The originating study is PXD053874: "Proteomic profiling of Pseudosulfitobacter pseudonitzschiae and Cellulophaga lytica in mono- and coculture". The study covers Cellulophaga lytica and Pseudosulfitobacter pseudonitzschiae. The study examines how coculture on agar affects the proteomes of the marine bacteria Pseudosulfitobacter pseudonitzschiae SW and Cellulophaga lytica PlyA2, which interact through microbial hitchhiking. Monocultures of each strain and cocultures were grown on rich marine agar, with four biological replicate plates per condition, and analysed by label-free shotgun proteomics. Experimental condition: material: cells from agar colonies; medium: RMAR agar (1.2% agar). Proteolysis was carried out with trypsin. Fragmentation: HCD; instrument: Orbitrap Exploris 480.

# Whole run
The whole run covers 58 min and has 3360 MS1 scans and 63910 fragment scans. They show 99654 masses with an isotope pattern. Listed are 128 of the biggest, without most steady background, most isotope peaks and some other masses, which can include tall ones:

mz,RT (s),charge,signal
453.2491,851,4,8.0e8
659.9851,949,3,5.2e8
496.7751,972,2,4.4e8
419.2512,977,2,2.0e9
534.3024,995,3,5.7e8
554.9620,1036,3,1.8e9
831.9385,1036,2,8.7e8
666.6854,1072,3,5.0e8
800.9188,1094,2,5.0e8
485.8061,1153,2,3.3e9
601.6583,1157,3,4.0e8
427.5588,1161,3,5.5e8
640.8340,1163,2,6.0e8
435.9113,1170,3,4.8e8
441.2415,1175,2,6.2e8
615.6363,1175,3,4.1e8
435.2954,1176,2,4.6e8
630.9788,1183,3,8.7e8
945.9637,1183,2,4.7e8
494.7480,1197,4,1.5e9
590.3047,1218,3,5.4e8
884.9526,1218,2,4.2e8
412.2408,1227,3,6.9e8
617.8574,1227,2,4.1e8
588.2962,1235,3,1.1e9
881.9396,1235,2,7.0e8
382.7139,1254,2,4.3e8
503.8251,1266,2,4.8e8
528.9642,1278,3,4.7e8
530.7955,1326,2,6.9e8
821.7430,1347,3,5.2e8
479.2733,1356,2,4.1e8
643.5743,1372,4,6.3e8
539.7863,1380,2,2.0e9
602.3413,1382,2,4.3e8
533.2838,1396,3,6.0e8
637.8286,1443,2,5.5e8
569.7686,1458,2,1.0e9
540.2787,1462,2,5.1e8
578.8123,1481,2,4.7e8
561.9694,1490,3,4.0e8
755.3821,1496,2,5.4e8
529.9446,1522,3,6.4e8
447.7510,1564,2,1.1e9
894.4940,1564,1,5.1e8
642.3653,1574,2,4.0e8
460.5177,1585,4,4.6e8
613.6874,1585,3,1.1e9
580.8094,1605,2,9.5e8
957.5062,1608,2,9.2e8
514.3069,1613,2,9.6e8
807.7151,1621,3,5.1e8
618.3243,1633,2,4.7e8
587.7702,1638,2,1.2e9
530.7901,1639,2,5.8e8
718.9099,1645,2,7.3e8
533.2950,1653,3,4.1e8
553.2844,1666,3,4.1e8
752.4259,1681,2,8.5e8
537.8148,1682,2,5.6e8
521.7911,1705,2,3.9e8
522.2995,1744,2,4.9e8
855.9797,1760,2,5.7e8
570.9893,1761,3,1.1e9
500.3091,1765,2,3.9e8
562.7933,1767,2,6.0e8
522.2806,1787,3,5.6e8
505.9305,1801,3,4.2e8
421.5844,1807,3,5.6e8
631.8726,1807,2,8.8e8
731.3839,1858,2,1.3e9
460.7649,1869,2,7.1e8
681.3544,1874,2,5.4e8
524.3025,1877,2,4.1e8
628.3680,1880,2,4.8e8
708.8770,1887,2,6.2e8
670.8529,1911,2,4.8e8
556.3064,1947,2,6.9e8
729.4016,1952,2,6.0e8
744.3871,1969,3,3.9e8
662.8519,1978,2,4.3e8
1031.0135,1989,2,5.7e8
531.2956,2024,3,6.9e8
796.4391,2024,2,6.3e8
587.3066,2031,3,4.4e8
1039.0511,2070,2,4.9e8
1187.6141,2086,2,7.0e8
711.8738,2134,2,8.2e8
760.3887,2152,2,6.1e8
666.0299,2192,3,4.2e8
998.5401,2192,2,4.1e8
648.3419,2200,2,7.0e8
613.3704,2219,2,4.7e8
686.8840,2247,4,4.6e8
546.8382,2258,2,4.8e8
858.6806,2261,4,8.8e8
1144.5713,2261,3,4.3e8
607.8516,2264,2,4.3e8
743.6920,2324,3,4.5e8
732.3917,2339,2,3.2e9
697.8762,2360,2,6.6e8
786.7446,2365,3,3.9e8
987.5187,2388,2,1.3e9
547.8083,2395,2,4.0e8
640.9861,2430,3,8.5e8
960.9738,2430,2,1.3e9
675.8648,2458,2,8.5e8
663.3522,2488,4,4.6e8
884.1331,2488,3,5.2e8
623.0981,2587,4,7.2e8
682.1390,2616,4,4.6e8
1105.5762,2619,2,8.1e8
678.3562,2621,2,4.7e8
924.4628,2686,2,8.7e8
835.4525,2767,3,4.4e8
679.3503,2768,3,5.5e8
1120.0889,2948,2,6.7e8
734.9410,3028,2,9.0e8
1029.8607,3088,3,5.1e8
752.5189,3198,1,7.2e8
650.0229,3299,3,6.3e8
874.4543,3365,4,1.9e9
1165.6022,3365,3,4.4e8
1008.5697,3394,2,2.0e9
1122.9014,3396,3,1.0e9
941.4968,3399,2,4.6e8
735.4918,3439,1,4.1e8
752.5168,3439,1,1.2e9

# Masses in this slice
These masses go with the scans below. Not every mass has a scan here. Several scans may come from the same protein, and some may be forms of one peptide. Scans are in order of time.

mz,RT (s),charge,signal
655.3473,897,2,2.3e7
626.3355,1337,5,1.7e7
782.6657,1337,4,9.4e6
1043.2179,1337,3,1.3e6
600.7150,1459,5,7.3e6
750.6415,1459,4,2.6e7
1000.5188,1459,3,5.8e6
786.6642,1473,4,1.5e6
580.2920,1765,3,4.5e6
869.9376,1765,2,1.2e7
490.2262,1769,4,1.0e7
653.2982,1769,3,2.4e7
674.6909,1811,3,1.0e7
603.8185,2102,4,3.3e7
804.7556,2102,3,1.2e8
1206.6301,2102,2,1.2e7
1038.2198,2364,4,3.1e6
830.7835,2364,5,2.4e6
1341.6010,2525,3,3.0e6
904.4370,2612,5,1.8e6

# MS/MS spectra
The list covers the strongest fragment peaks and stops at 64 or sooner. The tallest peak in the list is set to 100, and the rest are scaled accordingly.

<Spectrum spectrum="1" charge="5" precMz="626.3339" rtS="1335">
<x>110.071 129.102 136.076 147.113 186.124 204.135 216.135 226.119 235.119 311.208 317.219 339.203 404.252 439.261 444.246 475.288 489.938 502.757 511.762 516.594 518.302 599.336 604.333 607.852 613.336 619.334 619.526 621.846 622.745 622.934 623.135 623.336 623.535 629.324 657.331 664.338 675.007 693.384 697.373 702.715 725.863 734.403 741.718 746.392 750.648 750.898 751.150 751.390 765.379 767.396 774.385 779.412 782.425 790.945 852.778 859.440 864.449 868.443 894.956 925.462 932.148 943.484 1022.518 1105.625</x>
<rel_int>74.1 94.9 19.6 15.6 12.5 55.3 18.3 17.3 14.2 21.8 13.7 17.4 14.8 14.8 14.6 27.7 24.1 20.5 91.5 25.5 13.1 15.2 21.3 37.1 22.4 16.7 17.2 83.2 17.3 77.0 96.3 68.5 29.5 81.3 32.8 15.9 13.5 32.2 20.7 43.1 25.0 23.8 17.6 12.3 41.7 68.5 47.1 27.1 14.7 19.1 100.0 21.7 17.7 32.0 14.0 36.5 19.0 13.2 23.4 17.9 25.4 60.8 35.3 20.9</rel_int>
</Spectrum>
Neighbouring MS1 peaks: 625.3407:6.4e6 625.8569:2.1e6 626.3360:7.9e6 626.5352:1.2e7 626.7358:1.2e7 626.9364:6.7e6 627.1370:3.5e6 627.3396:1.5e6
Peptide: KSIDKGYISLHPAGIPHGPHPGTYEASIGK 99%
Fragment matches:
y15++: 774.385
parent-NH3^5 13C: 623.135
y1-H2O: 129.102
y10++: 511.762
b11++: 621.846
y19+++: 629.324
parent-NH3^5: 622.934
H immonium: 110.071
parent-NH3^5 13C2: 623.336
y19++: 943.484
y2: 204.135
b20+++: 702.715
y17++: 859.440
y10: 1022.518
y13++: 657.331
b15++: 790.945
parent-NH3^5 13C3: 623.535
y5: 475.288
y15+++: 516.594
y14++: 725.863
b14+++: 489.938
b14++: 734.403
y18++: 894.956
b11-NH3++: 613.336
b3-H2O: 311.208
y23+++: 779.412
y6: 604.333
b10: 1105.625
b13-NH3++: 697.373
y10-H2O++: 502.757
Y immonium: 136.076
y7: 767.396
b2: 216.135
y9: 925.462
b15-NH3++: 782.425
y22+++: 741.718
PAGI internal: 339.203
PAG internal: 226.119
y1: 147.113
y4: 404.252
y15-H2O++: 765.379
b4: 444.246
HP internal: 235.119
y25+++: 852.778
y3: 317.219
y20+++: 675.007
y8: 868.443
y2-H2O: 186.124

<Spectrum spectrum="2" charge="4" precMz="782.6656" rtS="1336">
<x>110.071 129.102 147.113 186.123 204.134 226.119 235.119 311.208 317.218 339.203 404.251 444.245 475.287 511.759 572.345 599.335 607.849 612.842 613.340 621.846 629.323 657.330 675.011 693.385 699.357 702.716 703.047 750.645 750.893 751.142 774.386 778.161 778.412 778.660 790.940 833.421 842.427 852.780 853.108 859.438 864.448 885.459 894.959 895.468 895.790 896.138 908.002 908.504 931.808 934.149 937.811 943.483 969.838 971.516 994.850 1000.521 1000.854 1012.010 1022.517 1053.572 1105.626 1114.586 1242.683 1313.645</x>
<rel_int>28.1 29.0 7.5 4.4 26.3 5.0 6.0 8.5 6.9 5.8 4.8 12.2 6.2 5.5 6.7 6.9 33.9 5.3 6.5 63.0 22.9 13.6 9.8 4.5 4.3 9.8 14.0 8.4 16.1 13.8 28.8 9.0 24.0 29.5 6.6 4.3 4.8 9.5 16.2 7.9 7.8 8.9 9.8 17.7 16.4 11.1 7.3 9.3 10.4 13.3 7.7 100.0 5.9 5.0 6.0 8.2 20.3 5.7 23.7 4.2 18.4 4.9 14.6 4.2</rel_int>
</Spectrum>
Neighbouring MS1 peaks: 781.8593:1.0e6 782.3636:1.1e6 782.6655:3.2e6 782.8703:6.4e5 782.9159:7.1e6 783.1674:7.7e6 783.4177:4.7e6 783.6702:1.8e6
Same neutral mass as scan 1, at another charge and at about the same time. Recurring here: scan 1's y13++, y15++, y17++, y18++, y19++, y19+++, y20+++ and y25+++.
Peptide: KSIDKGYISLHPAGIPHGPHPGTYEASIGK 99%
Fragment matches:
y19++: 943.483
b11++: 621.846
parent-NH3++++ 13C: 778.660
y1-H2O: 129.102
y15++: 774.386
H immonium: 110.071
y2: 204.134
parent-NH3++++: 778.412
y10: 1022.517
y19+++: 629.323
y29+++ 13C: 1000.854
b10: 1105.626
y26+++: 895.468
y25+++ 13C: 853.108
y29++++ 13C: 750.893
b11: 1242.683
b20+++ 13C: 703.047
y29++++ 13C2: 751.142
y13++: 657.330
b4: 444.245
y18++: 894.959
y20+++: 675.011
b20+++: 702.716
y25+++: 852.780
b17++ 13C: 908.504
parent-H2O++++: 778.161
b3-H2O: 311.208
y29++++: 750.645
y29+++: 1000.521
y17++: 859.438
b27+++: 937.811
y1: 147.113
b17++: 908.002
y3: 317.218
b5: 572.345
b15++: 790.940
b11-NH3++: 613.340
y5: 475.287
HP internal: 235.119
PAGI internal: 339.203
y20++: 1012.010
y10++: 511.759
b11-H2O++: 612.842
y28+++: 971.516
PAG internal: 226.119
y4: 404.251
y2-H2O: 186.123
b20++: 1053.572
y13: 1313.645

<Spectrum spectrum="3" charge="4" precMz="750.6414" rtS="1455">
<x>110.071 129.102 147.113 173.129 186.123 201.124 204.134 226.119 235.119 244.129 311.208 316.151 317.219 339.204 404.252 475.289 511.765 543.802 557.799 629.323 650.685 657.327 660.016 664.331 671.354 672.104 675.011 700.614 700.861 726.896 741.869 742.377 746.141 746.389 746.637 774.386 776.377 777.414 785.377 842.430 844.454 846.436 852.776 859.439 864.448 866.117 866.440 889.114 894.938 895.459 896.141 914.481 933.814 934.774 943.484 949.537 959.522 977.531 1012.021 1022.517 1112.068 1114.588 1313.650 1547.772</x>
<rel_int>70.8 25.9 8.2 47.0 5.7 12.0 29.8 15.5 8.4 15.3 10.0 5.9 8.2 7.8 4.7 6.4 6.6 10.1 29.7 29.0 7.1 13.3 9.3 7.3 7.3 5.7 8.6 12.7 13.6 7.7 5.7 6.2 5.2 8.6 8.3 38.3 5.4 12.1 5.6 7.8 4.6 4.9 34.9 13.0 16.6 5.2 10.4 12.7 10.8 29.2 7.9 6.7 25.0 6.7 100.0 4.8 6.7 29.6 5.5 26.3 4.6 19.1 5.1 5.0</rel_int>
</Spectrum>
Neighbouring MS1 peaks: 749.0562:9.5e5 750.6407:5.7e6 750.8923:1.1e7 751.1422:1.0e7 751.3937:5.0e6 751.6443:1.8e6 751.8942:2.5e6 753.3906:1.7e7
Against scan 1, this peptide measures about 128.10 Da lighter. Recurring here: that scan's y10++, y13++, y15++, y17++, y19++, y19+++, y20+++ and y25+++. Shifted by that mass, divided by the ion's charge: scan 1's b4 to 316.151 (b3 here), b10 to 977.531 (b9 here), b11++ to 557.799 (b10++ here), b15++ to 726.896 (b14++ here), b20+++ to 660.016 (b19+++ here).
Peptide: SIDKGYISLHPAGIPHGPHPGTYEASIGK 99%
Fragment matches:
y19++: 943.484
H immonium: 110.071
a2: 173.129
y15++: 774.386
y25+++: 852.776
y2: 204.134
b10++: 557.799
b9: 977.531
y19+++: 629.323
y10: 1022.517
y1-H2O: 129.102
y27+++: 933.814
b10: 1114.588
b8: 864.448
PAG internal: 226.119
DK internal: 244.129
y27++++ 13C: 700.861
y13++: 657.327
y17++: 859.439
y27++++: 700.614
b7: 777.414
b2: 201.124
b19+++: 660.016
y20+++: 675.011
parent-NH3++++: 746.389
HP internal: 235.119
parent-NH3++++ 13C: 746.637
y1: 147.113
y3: 317.219
PAGI internal: 339.204
b24+++: 842.430
b14++: 726.896
b6: 664.331
b9-H2O: 959.522
y10++: 511.765
y5: 475.289
b3: 316.151
y2-H2O: 186.123
y20++: 1012.021
parent-H2O++++: 746.141
y13: 1313.650
y15: 1547.772
b8-H2O: 846.436
a9: 949.537
y4: 404.252
y22++: 1112.068

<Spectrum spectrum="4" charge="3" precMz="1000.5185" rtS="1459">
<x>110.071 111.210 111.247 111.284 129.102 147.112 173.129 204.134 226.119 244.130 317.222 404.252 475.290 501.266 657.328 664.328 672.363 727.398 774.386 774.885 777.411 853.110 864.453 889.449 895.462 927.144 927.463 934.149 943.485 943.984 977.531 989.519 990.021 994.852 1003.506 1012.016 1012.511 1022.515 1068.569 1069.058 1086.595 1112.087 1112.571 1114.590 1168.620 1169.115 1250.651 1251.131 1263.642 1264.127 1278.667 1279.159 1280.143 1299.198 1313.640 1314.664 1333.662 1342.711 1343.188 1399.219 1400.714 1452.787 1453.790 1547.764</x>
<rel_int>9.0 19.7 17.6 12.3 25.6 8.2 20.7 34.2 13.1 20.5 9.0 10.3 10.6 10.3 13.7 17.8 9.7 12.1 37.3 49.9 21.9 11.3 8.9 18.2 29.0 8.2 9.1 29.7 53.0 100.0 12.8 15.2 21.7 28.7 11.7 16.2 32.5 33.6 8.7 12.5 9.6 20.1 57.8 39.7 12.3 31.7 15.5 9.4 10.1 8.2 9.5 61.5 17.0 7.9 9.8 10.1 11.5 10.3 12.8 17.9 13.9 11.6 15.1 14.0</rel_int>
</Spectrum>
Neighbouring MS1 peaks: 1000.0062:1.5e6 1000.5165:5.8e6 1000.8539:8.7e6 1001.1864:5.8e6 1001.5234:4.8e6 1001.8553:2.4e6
The same neutral mass as scan 3, in a different charge state and at about the same time. Shared peaks include that scan's y10, y13, y13++, y15, y15++, y19++, y20++ and y22++.
Peptide: SIDKGYISLHPAGIPHGPHPGTYEASIGK 99%
Fragment matches:
y19++ 13C: 943.984
y19++: 943.485
y15++ 13C: 774.885
b10: 1114.590
y15++: 774.386
y2: 204.134
y10: 1022.515
y20++ 13C: 1012.511
y23++ 13C: 1169.115
parent-NH3+++: 994.852
y1-H2O: 129.102
b7: 777.411
b19++ 13C: 990.021
a2: 173.129
DK internal: 244.130
y22++: 1112.087
b6: 664.328
y20++: 1012.016
b19++: 989.519
b14 13C: 1453.790
y15: 1547.764
y13++: 657.328
PAG internal: 226.119
b9: 977.531
y23++: 1168.620
y20-NH3++: 1003.506
b14: 1452.787
b26-NH3++: 1333.662
y5: 475.290
b5: 501.266
y4: 404.252
y26++: 1342.711
y13: 1313.640
a10: 1086.595
y25++: 1278.667
H immonium: 110.071
y3: 317.222
b8: 864.453
y21++: 1068.569
y1: 147.112

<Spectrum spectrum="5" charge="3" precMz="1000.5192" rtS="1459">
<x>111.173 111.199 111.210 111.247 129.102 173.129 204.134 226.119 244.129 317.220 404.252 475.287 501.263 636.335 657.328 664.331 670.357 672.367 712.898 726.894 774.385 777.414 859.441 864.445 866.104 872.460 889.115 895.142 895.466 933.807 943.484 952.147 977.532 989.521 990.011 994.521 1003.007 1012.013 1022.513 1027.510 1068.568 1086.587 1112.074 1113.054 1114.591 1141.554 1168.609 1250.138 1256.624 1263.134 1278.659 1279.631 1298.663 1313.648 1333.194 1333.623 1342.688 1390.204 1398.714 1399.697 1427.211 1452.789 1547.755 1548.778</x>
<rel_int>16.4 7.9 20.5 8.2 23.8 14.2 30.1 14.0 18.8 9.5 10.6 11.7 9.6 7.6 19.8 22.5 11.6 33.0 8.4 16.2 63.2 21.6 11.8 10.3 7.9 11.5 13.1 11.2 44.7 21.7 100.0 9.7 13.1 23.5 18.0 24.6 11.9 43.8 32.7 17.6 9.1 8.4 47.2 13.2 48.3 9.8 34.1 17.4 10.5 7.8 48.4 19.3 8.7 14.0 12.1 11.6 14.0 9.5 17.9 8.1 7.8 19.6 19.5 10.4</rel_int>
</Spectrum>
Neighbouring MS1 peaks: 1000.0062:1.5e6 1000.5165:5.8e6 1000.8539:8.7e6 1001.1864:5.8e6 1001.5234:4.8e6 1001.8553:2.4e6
Same neutral mass as scan 3, at another charge and at about the same time. Recurring here: scan 3's y13++, y15, y15++, y17++, y19++, y20++, y22++ and y27+++.
Peptide: SIDKGYISLHPAGIPHGPHPGTYEASIGK 99%
Fragment matches:
y19++: 943.484
y15++: 774.385
y25++: 1278.659
b10: 1114.591
y22++: 1112.074
y26+++: 895.466
y20++: 1012.013
y23++: 1168.609
y10: 1022.513
y2: 204.134
parent-H2O+++: 994.521
y1-H2O: 129.102
b19++: 989.521
b6: 664.331
y27+++: 933.807
b7: 777.414
y13++: 657.328
b14: 1452.789
y15: 1547.755
DK internal: 244.129
b27++: 1398.714
y24++: 1250.138
b14++: 726.894
a2: 173.129
y26++: 1342.688
PAG internal: 226.119
y13: 1313.648
b9: 977.532
y20-H2O++: 1003.007
y17++: 859.441
y5: 475.287
b13++: 670.357
b17++: 872.460
y4: 404.252
y12: 1256.624
b8: 864.445
y11-H2O: 1141.554
b5: 501.263
b27-NH3++: 1390.204
y3: 317.220
y21++: 1068.568
b25++: 1298.663
b24++: 1263.134
b28++: 1427.211
a6: 636.335

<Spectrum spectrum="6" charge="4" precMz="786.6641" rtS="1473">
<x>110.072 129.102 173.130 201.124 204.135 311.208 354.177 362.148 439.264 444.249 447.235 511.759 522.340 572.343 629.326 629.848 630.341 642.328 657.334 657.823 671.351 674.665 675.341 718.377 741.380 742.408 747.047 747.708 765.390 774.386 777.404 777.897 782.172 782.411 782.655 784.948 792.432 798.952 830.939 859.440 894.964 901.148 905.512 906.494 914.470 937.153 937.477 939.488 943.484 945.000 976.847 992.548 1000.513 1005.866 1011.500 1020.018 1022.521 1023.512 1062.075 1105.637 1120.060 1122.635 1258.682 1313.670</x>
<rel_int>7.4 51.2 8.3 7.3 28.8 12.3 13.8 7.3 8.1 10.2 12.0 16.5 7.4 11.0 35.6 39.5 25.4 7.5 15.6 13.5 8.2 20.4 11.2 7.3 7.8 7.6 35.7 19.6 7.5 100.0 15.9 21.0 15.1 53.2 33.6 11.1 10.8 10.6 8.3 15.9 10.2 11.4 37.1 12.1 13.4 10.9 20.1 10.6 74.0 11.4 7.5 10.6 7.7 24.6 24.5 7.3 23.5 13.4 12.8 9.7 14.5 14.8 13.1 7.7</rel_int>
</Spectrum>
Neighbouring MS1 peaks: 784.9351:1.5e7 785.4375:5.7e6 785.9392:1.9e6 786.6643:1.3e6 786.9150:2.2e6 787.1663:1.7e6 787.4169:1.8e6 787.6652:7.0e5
Compared with scan 2, this peptide measures about 15.99 Da heavier. The peaks in common include scan 2's y10++, y13, y13++, y15++, y17++, y18++, y19++ and y19+++. Moved by the same mass, divided by the ion's charge: that scan's b11 to 1258.682, b11++ to 629.848, b15++ to 798.952, y20++ to 1020.018, y28+++ to 976.847.
Peptide: KSIDKGYISLH[Oxidation]PAGIPHGPHPGTYEASIGK 90%
Fragment matches:
y15++: 774.386
y19++: 943.484
parent-NH3++++: 782.411
y1-H2O: 129.102
b11++: 629.848
b8: 905.512
y22+++: 747.047
y19+++: 629.326
parent-NH3++++ 13C: 782.655
y2: 204.135
y29+++: 1005.866
y20-NH3++: 1011.500
y10: 1022.521
y10++: 511.759
y17++: 859.440
y13++: 657.334
parent-H2O++++: 782.172
y22++: 1120.060
SLH[Oxidation] internal: 354.177
b11: 1258.682
b3-H2O: 311.208
b5: 572.343
b7: 792.432
b9: 992.548
b15++: 798.952
y18++: 894.964
b4: 444.249
b10: 1105.637
y16++: 830.939
SI-CO internal: 173.130
y13: 1313.670
b14++: 742.408
y28+++: 976.847
y15-H2O++: 765.390
H immonium: 110.072
y20++: 1020.018
SI internal: 201.124

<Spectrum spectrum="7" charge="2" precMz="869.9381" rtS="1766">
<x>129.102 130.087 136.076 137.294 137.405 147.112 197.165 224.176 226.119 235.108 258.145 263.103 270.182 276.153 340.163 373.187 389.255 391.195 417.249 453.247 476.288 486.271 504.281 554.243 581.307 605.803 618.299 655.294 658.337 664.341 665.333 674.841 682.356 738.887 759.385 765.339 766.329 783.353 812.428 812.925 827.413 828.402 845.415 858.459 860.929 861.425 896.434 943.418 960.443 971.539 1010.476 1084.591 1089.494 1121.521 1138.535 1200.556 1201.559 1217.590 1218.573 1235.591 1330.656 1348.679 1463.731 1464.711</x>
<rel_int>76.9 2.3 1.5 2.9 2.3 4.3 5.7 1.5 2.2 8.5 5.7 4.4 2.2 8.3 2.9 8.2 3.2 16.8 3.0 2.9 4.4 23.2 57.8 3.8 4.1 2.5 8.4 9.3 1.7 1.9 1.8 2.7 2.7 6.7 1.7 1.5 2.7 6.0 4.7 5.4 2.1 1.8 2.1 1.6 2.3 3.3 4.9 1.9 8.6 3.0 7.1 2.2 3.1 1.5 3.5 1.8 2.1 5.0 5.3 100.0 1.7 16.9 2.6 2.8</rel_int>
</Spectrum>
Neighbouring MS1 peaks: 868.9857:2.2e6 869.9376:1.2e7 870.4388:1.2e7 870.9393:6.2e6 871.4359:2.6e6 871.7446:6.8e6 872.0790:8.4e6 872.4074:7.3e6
Peptide: DFKLPQNLQTYDEK 99%
Fragment matches:
y10: 1235.591
y1-H2O: 129.102
b4: 504.281
b4-H2O: 486.271
b11: 1348.679
b3: 391.195
y5: 655.294
a2: 235.108
y10++: 618.299
y2: 276.153
b3-H2O: 373.187
y8: 1010.476
y12++: 738.887
y6: 783.353
y2-H2O: 258.145
y13++ 13C: 812.925
y10-NH3: 1218.573
y10-H2O: 1217.590
y7: 896.434
y13++: 812.428
a4: 476.288
b2: 263.103
y1: 147.112
PQNLQ internal: 581.307
y4: 554.243
y9: 1138.535
parent-NH3++: 861.425
FKL internal: 389.255
LPQN internal: 453.247
PQN internal: 340.163
b11++: 674.841
y6-NH3: 766.329
b12: 1463.731
y1-NH3: 130.087
parent-H2O++: 860.929
b9: 1084.591
PQ internal: 226.119
b11-H2O: 1330.656
y9-NH3: 1121.521
Y immonium: 136.076
y6-H2O: 765.339

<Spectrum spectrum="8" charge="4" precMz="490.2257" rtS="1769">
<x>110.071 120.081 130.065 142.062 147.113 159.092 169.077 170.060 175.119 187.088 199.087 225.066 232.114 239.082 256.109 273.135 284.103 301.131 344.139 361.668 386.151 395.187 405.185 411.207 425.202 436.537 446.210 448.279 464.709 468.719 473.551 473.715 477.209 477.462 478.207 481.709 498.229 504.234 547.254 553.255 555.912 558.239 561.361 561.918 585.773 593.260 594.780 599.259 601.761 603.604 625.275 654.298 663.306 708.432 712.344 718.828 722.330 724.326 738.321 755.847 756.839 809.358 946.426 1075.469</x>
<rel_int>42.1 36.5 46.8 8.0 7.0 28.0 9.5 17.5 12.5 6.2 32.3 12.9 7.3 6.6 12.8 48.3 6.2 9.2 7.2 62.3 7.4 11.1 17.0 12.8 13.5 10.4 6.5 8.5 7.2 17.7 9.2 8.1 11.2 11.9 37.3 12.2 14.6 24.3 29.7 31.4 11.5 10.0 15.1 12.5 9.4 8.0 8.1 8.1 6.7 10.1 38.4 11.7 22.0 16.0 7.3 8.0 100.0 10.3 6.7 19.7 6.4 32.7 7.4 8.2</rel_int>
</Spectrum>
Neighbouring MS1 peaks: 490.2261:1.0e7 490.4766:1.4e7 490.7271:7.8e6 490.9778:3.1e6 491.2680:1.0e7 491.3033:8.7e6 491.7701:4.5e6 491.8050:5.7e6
Peptide: NWFGQHLEHSPFC[+71.0371]ER 90%
Fragment matches:
y5: 722.330
y5++: 361.668
a2: 273.135
H immonium: 110.071
y4: 625.275
y3: 478.207
F immonium: 120.081
y6: 809.358
y13+++: 553.255
W immonium: 159.092
y12+++: 504.234
y10++: 663.306
y12++: 755.847
y6++: 405.185
b8-NH3++: 498.229
y1: 175.119
y10-H2O++: 654.298
y9-H2O++: 585.773
b2: 301.131
y8: 1075.469
y7++: 473.715
y9++: 594.780
y11-NH3++: 718.828
y7: 946.426
y7-H2O++: 464.709
b2-NH3: 284.103

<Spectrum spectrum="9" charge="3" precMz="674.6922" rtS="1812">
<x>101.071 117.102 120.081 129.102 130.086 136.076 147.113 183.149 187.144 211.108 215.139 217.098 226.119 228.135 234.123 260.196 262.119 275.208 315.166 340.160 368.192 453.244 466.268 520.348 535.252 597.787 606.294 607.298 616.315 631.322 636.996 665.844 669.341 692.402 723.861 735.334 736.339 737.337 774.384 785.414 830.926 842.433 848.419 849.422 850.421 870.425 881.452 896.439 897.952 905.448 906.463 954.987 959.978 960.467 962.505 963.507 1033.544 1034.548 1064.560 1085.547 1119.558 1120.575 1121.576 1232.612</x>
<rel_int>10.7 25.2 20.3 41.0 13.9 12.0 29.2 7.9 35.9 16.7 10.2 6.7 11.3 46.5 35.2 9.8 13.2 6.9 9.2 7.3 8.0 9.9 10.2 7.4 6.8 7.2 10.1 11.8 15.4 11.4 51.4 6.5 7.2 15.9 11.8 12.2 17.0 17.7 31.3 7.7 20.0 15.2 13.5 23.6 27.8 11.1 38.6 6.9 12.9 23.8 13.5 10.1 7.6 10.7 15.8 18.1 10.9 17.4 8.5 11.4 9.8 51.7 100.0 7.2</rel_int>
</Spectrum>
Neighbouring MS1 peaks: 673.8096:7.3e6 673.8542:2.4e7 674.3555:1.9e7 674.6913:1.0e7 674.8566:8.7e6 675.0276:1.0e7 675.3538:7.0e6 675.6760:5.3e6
Peptide: LPQNLQTYDEKGDFLIK 99%
Fragment matches:
y16+++: 636.996
y1-H2O: 129.102
y3++: 187.144
y1: 147.113
F immonium: 120.081
y6: 692.402
y14++: 842.433
y1-NH3: 130.086
y15++: 906.463
y15-NH3++: 897.952
Y immonium: 136.076
Q immonium: 101.071
y8-H2O++: 466.268
y16++: 954.987
b4: 453.244
y2: 260.196
y9: 1064.560
a2: 183.149
y13++: 785.414
y4: 520.348
PQN internal: 340.160
b11++: 665.844
Further peaks fit a co-eluting peptide: VQSALLEAMQEK, charge 2, m/z 673.85; its peaks: b2 228.135, b3 315.166, y4 535.252, y5 606.294, y6 735.334, y7 848.419

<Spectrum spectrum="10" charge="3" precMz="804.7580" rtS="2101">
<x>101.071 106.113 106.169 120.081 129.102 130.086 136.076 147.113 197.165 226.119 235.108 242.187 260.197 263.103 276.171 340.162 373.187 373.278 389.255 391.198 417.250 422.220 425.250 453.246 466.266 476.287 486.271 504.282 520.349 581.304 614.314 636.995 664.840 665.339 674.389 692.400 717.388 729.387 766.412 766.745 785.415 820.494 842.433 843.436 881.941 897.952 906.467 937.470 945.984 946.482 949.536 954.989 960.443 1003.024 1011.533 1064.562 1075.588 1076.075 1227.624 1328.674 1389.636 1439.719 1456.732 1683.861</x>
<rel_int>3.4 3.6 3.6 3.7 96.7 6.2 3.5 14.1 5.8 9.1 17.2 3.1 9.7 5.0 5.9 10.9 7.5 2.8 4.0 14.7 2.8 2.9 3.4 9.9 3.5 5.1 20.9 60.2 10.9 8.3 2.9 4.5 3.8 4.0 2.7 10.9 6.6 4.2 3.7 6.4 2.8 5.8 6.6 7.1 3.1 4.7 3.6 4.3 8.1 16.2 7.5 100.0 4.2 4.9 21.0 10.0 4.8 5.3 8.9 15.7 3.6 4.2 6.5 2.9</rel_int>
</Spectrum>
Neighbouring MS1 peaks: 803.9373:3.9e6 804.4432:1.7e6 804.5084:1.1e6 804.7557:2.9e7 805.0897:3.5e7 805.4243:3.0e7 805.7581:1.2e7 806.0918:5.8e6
Relative to scan 9, this peptide measures about 390.20 Da heavier. Recurring here: that scan's y2, y4, y6, y9, y13++, y14++, y15++ and y16++. Moved by the same mass: that scan's b4 to 843.436 (b7 here).
Peptide: DFKLPQNLQTYDEKGDFLIK 99%
Fragment matches:
y16++: 954.989
y1-H2O: 129.102
b4: 504.282
y17++: 1011.533
b4-H2O: 486.271
a2: 235.108
y16-NH3++: 946.482
y11: 1328.674
b3: 391.198
y1: 147.113
PQN internal: 340.162
y4: 520.349
y6: 692.400
y9: 1064.562
LPQN internal: 453.246
y2: 260.197
PQ internal: 226.119
y10: 1227.624
PQNLQ internal: 581.304
y16-H2O++: 945.984
y8: 949.536
b3-H2O: 373.187
b7: 843.436
y14++: 842.433
y18+++: 717.388
y12: 1456.732
y19+++ 13C: 766.745
y1-NH3: 130.086
FK internal: 276.171
y7: 820.494
a4: 476.287
b2: 263.103
y17-NH3++: 1003.024
y18++: 1075.588
y15-NH3++: 897.952
b6: 729.387
y11++ 13C: 665.339
FKL internal: 389.255
y11++: 664.840
y19+++: 766.412
F immonium: 120.081
y15++: 906.467
y8-H2O++: 466.266
Y immonium: 136.076
Q immonium: 101.071
y2-H2O: 242.187
y10++: 614.314
b7++: 422.220
y14: 1683.861
y3: 373.278
y13++: 785.415
y6-H2O: 674.389

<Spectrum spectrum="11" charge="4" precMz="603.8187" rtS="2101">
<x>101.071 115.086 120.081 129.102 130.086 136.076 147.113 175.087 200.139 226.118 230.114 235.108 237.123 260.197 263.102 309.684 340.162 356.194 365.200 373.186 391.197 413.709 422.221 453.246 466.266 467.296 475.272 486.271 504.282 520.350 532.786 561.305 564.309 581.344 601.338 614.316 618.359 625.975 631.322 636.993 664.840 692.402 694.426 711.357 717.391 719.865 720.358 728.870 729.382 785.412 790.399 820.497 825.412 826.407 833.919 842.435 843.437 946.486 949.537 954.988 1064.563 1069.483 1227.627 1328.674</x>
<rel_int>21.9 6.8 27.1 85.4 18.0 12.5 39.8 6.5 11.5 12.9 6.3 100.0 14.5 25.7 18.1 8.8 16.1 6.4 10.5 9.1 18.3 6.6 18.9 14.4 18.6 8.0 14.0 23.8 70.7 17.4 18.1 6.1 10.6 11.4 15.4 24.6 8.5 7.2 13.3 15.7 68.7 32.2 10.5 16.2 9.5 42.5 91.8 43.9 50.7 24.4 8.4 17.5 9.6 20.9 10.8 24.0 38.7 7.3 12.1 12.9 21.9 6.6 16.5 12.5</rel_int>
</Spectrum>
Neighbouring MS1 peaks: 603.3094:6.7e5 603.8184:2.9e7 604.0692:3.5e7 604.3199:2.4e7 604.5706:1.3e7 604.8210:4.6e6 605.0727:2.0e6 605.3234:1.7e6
The same neutral mass as scan 10, in a different charge state and at about the same time. Shared peaks include scan 10's y10, y10++, y11, y11++, y13++, y14++, y16++ and y18+++.
Peptide: DFKLPQNLQTYDEKGDFLIK 99%
Fragment matches:
a2: 235.108
y12-NH3++: 720.358
y1-H2O: 129.102
b4: 504.282
y11++: 664.840
y12++: 728.870
y12-H2O++: 719.865
y1: 147.113
b7: 843.437
y6: 692.402
F immonium: 120.081
y2: 260.197
y10++: 614.316
y13++: 785.412
y14++: 842.435
b4-H2O: 486.271
Q immonium: 101.071
y9: 1064.563
b7-NH3: 826.407
b7++: 422.221
y8-H2O++: 466.266
b3: 391.197
b2: 263.102
y9++: 532.786
y1-NH3: 130.086
y7: 820.497
y4: 520.350
y10: 1227.627
PQN internal: 340.162
y16+++: 636.993
b5: 601.338
LPQN internal: 453.246
y8++: 475.272
y16++: 954.988
PQ internal: 226.118
Y immonium: 136.076
y11: 1328.674
y8: 949.537
y14-NH3++: 833.919
b6++: 365.200
y18+++: 717.391
b3-H2O: 373.186
KLPQ internal: 467.296
b7-NH3++: 413.709
b6-H2O++: 356.194
QT internal: 230.114

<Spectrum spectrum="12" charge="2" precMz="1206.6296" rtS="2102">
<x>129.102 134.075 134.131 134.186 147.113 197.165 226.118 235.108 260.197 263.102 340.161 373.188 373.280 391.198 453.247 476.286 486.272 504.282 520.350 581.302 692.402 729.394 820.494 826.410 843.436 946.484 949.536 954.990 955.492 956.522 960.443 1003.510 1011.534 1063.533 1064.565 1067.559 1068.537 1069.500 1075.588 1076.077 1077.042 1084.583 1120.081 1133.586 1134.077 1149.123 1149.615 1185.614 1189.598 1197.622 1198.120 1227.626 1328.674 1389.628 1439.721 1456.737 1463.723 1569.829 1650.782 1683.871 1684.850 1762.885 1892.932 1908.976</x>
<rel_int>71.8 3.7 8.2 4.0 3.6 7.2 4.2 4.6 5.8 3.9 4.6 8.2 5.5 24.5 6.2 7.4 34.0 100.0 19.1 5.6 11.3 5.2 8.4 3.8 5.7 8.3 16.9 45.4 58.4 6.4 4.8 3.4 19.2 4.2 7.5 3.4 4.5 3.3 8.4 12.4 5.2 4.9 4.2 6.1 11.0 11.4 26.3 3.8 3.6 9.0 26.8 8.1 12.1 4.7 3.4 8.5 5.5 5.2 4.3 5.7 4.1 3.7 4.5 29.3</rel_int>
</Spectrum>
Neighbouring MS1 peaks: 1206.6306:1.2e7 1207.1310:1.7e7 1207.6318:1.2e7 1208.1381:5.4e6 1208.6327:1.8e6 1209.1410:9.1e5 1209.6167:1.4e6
The same neutral mass as scan 11, in a different charge state and at about the same time. Shared peaks include that scan's y4, y6, y7, y8, y9, y10, y11 and y16++.
Peptide: DFKLPQNLQTYDEKGDFLIK 99%
Fragment matches:
b4: 504.282
y1-H2O: 129.102
y16++ 13C: 955.492
y16++: 954.990
b4-H2O: 486.272
y16: 1908.976
parent-NH3++: 1198.120
y19++ 13C: 1149.615
b3: 391.198
y17++: 1011.534
y4: 520.350
y8: 949.536
y11: 1328.674
y19++: 1149.123
y6: 692.402
parent-H2O++: 1197.622
y12: 1456.737
y18++: 1075.588
y7: 820.494
y16-NH3++: 946.484
b3-H2O: 373.188
y10: 1227.626
y9: 1064.565
a4: 476.286
b8: 956.522
LPQN internal: 453.247
b19++: 1133.586
y2: 260.197
y14: 1683.871
b7: 843.436
PQNLQ internal: 581.302
y3: 373.280
b12: 1463.723
b6: 729.394
b18++: 1077.042
y13: 1569.829
b9: 1084.583
a2: 235.108
PQN internal: 340.161
PQ internal: 226.118
b2: 263.102
b7-NH3: 826.410
b10: 1185.614
y1: 147.113
y12-NH3: 1439.721
b9-NH3: 1067.559

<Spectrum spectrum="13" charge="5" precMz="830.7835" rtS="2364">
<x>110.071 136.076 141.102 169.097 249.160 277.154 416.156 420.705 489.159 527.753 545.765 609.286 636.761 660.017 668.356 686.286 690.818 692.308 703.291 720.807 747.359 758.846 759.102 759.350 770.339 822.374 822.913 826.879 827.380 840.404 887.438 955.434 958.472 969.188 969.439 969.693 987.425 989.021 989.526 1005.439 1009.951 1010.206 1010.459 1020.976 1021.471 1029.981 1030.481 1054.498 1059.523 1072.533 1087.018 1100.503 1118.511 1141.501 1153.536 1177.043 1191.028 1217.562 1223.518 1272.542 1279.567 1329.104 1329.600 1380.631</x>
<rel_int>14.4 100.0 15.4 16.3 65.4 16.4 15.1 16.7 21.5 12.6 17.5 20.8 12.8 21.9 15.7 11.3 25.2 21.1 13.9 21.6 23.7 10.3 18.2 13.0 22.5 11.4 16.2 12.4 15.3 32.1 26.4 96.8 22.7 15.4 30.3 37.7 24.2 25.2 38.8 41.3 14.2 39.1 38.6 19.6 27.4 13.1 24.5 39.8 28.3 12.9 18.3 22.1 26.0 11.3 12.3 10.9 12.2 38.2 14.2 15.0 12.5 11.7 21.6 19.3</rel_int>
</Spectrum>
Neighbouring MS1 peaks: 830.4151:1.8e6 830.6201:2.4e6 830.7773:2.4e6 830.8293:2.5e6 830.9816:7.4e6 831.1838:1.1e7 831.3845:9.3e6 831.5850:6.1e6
Peptide: LYDYHPESIPAPYNHSNIDSDEVLYYVDGDFMSRK 90%
Fragment matches:
Y immonium: 136.076
y8: 955.434
a2: 249.160
b8: 1005.439
y9: 1054.498
y10: 1217.562
y7: 840.404
b9: 1118.511
y11++: 690.818
b8-H2O: 987.425
y12++: 747.359
b9-H2O: 1100.503
b23++ 13C: 1329.600
b5: 692.308
y10++: 609.286
y11: 1380.631
y7++: 420.705
b2: 277.154
PA internal: 169.097
y5: 668.356
PA-CO internal: 141.102
parent-NH3^5: 827.380
DYH internal: 416.156
H immonium: 110.071
y9++: 527.753
b22++: 1279.567
y30+++: 1153.536
b23++: 1329.104
b14-NH3++: 822.374
y20++: 1177.043

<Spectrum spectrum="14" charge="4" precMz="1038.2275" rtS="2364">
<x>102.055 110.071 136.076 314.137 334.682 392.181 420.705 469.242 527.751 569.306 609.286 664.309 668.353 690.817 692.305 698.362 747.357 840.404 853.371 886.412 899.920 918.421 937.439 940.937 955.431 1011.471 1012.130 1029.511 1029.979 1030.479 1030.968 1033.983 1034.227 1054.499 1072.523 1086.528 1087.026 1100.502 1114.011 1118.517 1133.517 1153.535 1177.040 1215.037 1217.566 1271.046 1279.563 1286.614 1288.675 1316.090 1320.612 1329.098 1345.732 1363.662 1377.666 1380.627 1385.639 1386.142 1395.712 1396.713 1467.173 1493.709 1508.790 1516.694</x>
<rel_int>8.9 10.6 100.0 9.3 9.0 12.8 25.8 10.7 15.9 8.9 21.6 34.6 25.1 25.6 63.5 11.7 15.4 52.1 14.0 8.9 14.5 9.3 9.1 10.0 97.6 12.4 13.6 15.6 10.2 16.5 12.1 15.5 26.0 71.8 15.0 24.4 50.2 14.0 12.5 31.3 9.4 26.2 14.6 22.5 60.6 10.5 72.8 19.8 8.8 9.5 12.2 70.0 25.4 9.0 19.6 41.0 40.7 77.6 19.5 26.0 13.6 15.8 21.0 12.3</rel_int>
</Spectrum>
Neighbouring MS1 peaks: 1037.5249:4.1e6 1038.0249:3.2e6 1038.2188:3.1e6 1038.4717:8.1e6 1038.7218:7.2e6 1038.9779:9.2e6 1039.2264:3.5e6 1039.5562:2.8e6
The same neutral mass as scan 13, at another charge and at about the same time. The peaks in common include that scan's y9++, y10, y10++, y11, y11++, y12++, y20++ and y30+++.
Peptide: LYDYHPESIPAPYNHSNIDSDEVLYYVDGDFMSRK 90%
Fragment matches:
Y immonium: 136.076
y8: 955.431
b24++ 13C: 1386.142
b22++: 1279.563
y9: 1054.499
b23++: 1329.098
b5: 692.305
y10: 1217.566
y7: 840.404
y11: 1380.627
b24++: 1385.639
a5: 664.309
b9: 1118.517
y30+++: 1153.535
y7++: 420.705
y11++: 690.817
y5: 668.353
b21++: 1215.037
y10++: 609.286
b11: 1286.614
y9++: 527.751
y12: 1493.709
y12++: 747.357
y20++: 1177.040
b22+++: 853.371
b9-H2O: 1100.502
b25++: 1467.173
b3: 392.181
b19++: 1114.011
y26+++: 1011.471
y26++: 1516.694
H immonium: 110.071
b22-NH3++: 1271.046
y19++: 1133.517
PES internal: 314.137
y5++: 334.682
E immonium: 102.055

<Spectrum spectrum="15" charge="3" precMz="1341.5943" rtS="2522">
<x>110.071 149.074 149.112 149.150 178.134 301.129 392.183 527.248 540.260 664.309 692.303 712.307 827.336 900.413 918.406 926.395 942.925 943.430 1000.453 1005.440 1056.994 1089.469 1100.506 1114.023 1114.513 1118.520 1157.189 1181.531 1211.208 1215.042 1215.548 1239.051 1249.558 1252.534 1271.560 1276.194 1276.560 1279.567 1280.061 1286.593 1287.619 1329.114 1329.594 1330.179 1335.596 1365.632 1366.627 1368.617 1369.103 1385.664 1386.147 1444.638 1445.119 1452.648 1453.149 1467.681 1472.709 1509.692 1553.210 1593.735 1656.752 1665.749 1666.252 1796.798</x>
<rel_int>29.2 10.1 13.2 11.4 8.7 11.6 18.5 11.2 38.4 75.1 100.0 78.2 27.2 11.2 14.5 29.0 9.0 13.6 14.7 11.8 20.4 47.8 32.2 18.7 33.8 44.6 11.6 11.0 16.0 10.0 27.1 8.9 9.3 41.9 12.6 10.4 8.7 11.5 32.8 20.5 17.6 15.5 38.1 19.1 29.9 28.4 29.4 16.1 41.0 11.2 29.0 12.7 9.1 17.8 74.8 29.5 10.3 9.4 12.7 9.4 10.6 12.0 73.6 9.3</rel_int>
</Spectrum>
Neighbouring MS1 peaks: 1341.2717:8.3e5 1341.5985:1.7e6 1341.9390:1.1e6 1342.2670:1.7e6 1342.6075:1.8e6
Compared with scan 14, the neutral mass is about 127.12 Da lighter. The peaks in common include that scan's b3, b5, b9 and b11. Shifted by that mass, divided by the ion's charge: that scan's y26++ to 1453.149 (y25++ here).
Peptide: LYDYHPESIPAPYN[Deamidated]HSNIDSDEVLYYVDGDFMSR 95%
Fragment matches:
b5: 692.303
y6: 712.307
a5: 664.309
y25++: 1453.149
y29++: 1666.252
y9: 1089.469
b9: 1118.520
y10: 1252.534
y23++: 1369.103
y4: 540.260
b23++: 1329.594
b19++: 1114.513
b22++: 1280.061
b9-H2O: 1100.506
parent-H2O+++: 1335.596
b25++: 1467.681
y11 13C: 1366.627
H immonium: 110.071
y8: 926.395
b24++: 1386.147
y11: 1365.632
y7: 827.336
b10: 1215.548
b11: 1286.593
b18++: 1056.994
b3: 392.183
y31+++: 1211.208
b17++: 1000.453
b7: 918.406
b16++: 943.430
y27++: 1553.210
y25-NH3++: 1444.638
b22-NH3++: 1271.560
b8: 1005.440
YH internal: 301.129
y20++: 1181.531
y13: 1593.735
y26++: 1509.692
y32+++: 1249.558
y21++: 1239.051

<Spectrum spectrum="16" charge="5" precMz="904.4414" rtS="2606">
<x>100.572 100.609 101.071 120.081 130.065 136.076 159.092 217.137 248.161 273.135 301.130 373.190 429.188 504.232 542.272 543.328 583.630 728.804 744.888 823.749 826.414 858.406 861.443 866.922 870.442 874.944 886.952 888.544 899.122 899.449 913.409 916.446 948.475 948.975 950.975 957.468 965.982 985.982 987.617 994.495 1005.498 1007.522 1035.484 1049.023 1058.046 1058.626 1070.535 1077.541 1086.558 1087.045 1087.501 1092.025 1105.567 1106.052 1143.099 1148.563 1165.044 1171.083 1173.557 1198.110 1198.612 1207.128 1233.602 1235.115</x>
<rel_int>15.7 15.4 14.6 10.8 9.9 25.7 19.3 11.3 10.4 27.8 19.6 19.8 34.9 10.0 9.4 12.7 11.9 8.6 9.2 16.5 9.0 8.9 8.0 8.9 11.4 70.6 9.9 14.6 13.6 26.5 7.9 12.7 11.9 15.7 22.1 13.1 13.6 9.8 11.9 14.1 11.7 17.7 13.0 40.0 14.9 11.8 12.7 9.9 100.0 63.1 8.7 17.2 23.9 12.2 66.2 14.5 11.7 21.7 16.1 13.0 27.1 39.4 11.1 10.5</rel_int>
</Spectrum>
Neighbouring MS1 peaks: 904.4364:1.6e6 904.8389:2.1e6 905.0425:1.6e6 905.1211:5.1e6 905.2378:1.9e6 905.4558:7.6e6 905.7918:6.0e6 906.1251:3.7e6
Peptide: QGQLHHLTYASHPFDVVGWDGYNFPYAFSIHNFEPITGR 90%
Fragment matches:
y15++: 874.944
Y immonium: 136.076
W immonium: 159.092
b21++: 1173.557
y16++ 13C: 948.975
a1: 101.071
b18++: 994.495
b17++: 965.982
b17-NH3++: 957.468
y5: 543.328
y9: 1070.535
b16++: 916.446
y15+++: 583.630
y16++: 948.475
b21-NH3++: 1165.044
y17++: 1005.498
F immonium: 120.081
b18-NH3++: 985.982
y13++: 744.888
y14++: 826.414
b15++: 866.922
b15-NH3++: 858.406

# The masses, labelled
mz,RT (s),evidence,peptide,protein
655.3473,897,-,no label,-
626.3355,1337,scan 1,KSIDKGYISLHPAGIPHGPHPGTYEASIGK,Homogentisate 12-dioxygenase (F0RD10)
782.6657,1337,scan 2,KSIDKGYISLHPAGIPHGPHPGTYEASIGK,Homogentisate 12-dioxygenase (F0RD10)
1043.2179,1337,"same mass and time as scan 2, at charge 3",KSIDKGYISLHPAGIPHGPHPGTYEASIGK,Homogentisate 12-dioxygenase (F0RD10)
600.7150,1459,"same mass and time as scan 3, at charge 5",SIDKGYISLHPAGIPHGPHPGTYEASIGK,Homogentisate 12-dioxygenase (F0RD10)
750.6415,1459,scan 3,SIDKGYISLHPAGIPHGPHPGTYEASIGK,Homogentisate 12-dioxygenase (F0RD10)
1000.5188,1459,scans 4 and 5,SIDKGYISLHPAGIPHGPHPGTYEASIGK,Homogentisate 12-dioxygenase (F0RD10)
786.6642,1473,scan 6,KSIDKGYISLH[Oxidation]PAGIPHGPHPGTYEASIGK,Homogentisate 12-dioxygenase (F0RD10)
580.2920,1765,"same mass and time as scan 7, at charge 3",DFKLPQNLQTYDEK,Homogentisate 12-dioxygenase (F0RD10)
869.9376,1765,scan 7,DFKLPQNLQTYDEK,Homogentisate 12-dioxygenase (F0RD10)
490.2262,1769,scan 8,NWFGQHLEHSPFC[+71.0371]ER,Homogentisate 12-dioxygenase (F0RD10)
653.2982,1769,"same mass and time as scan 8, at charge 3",NWFGQHLEHSPFC[+71.0371]ER,Homogentisate 12-dioxygenase (F0RD10)
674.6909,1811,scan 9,LPQNLQTYDEKGDFLIK,Homogentisate 12-dioxygenase (F0RD10)
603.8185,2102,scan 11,DFKLPQNLQTYDEKGDFLIK,Homogentisate 12-dioxygenase (F0RD10)
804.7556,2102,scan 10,DFKLPQNLQTYDEKGDFLIK,Homogentisate 12-dioxygenase (F0RD10)
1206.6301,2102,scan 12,DFKLPQNLQTYDEKGDFLIK,Homogentisate 12-dioxygenase (F0RD10)
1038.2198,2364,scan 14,LYDYHPESIPAPYNHSNIDSDEVLYYVDGDFMSRK,Homogentisate 12-dioxygenase (F0RD10)
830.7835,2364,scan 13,LYDYHPESIPAPYNHSNIDSDEVLYYVDGDFMSRK,Homogentisate 12-dioxygenase (F0RD10)
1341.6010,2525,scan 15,LYDYHPESIPAPYN[Deamidated]HSNIDSDEVLYYVDGDFMSR,Homogentisate 12-dioxygenase (F0RD10)
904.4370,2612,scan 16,QGQLHHLTYASHPFDVVGWDGYNFPYAFSIHNFEPITGR,Homogentisate 12-dioxygenase (F0RD10)

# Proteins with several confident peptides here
- Scans 1, 2, 3, 4, 5, 6, 7, 8, 9, 10, 11, 12, 13, 14, 15 and 16: 9 peptides of Homogentisate 12-dioxygenase (Celly_0865, F0RD10). These scans cover residues 185-219, 223-261 and 286-349 of its 385 residues.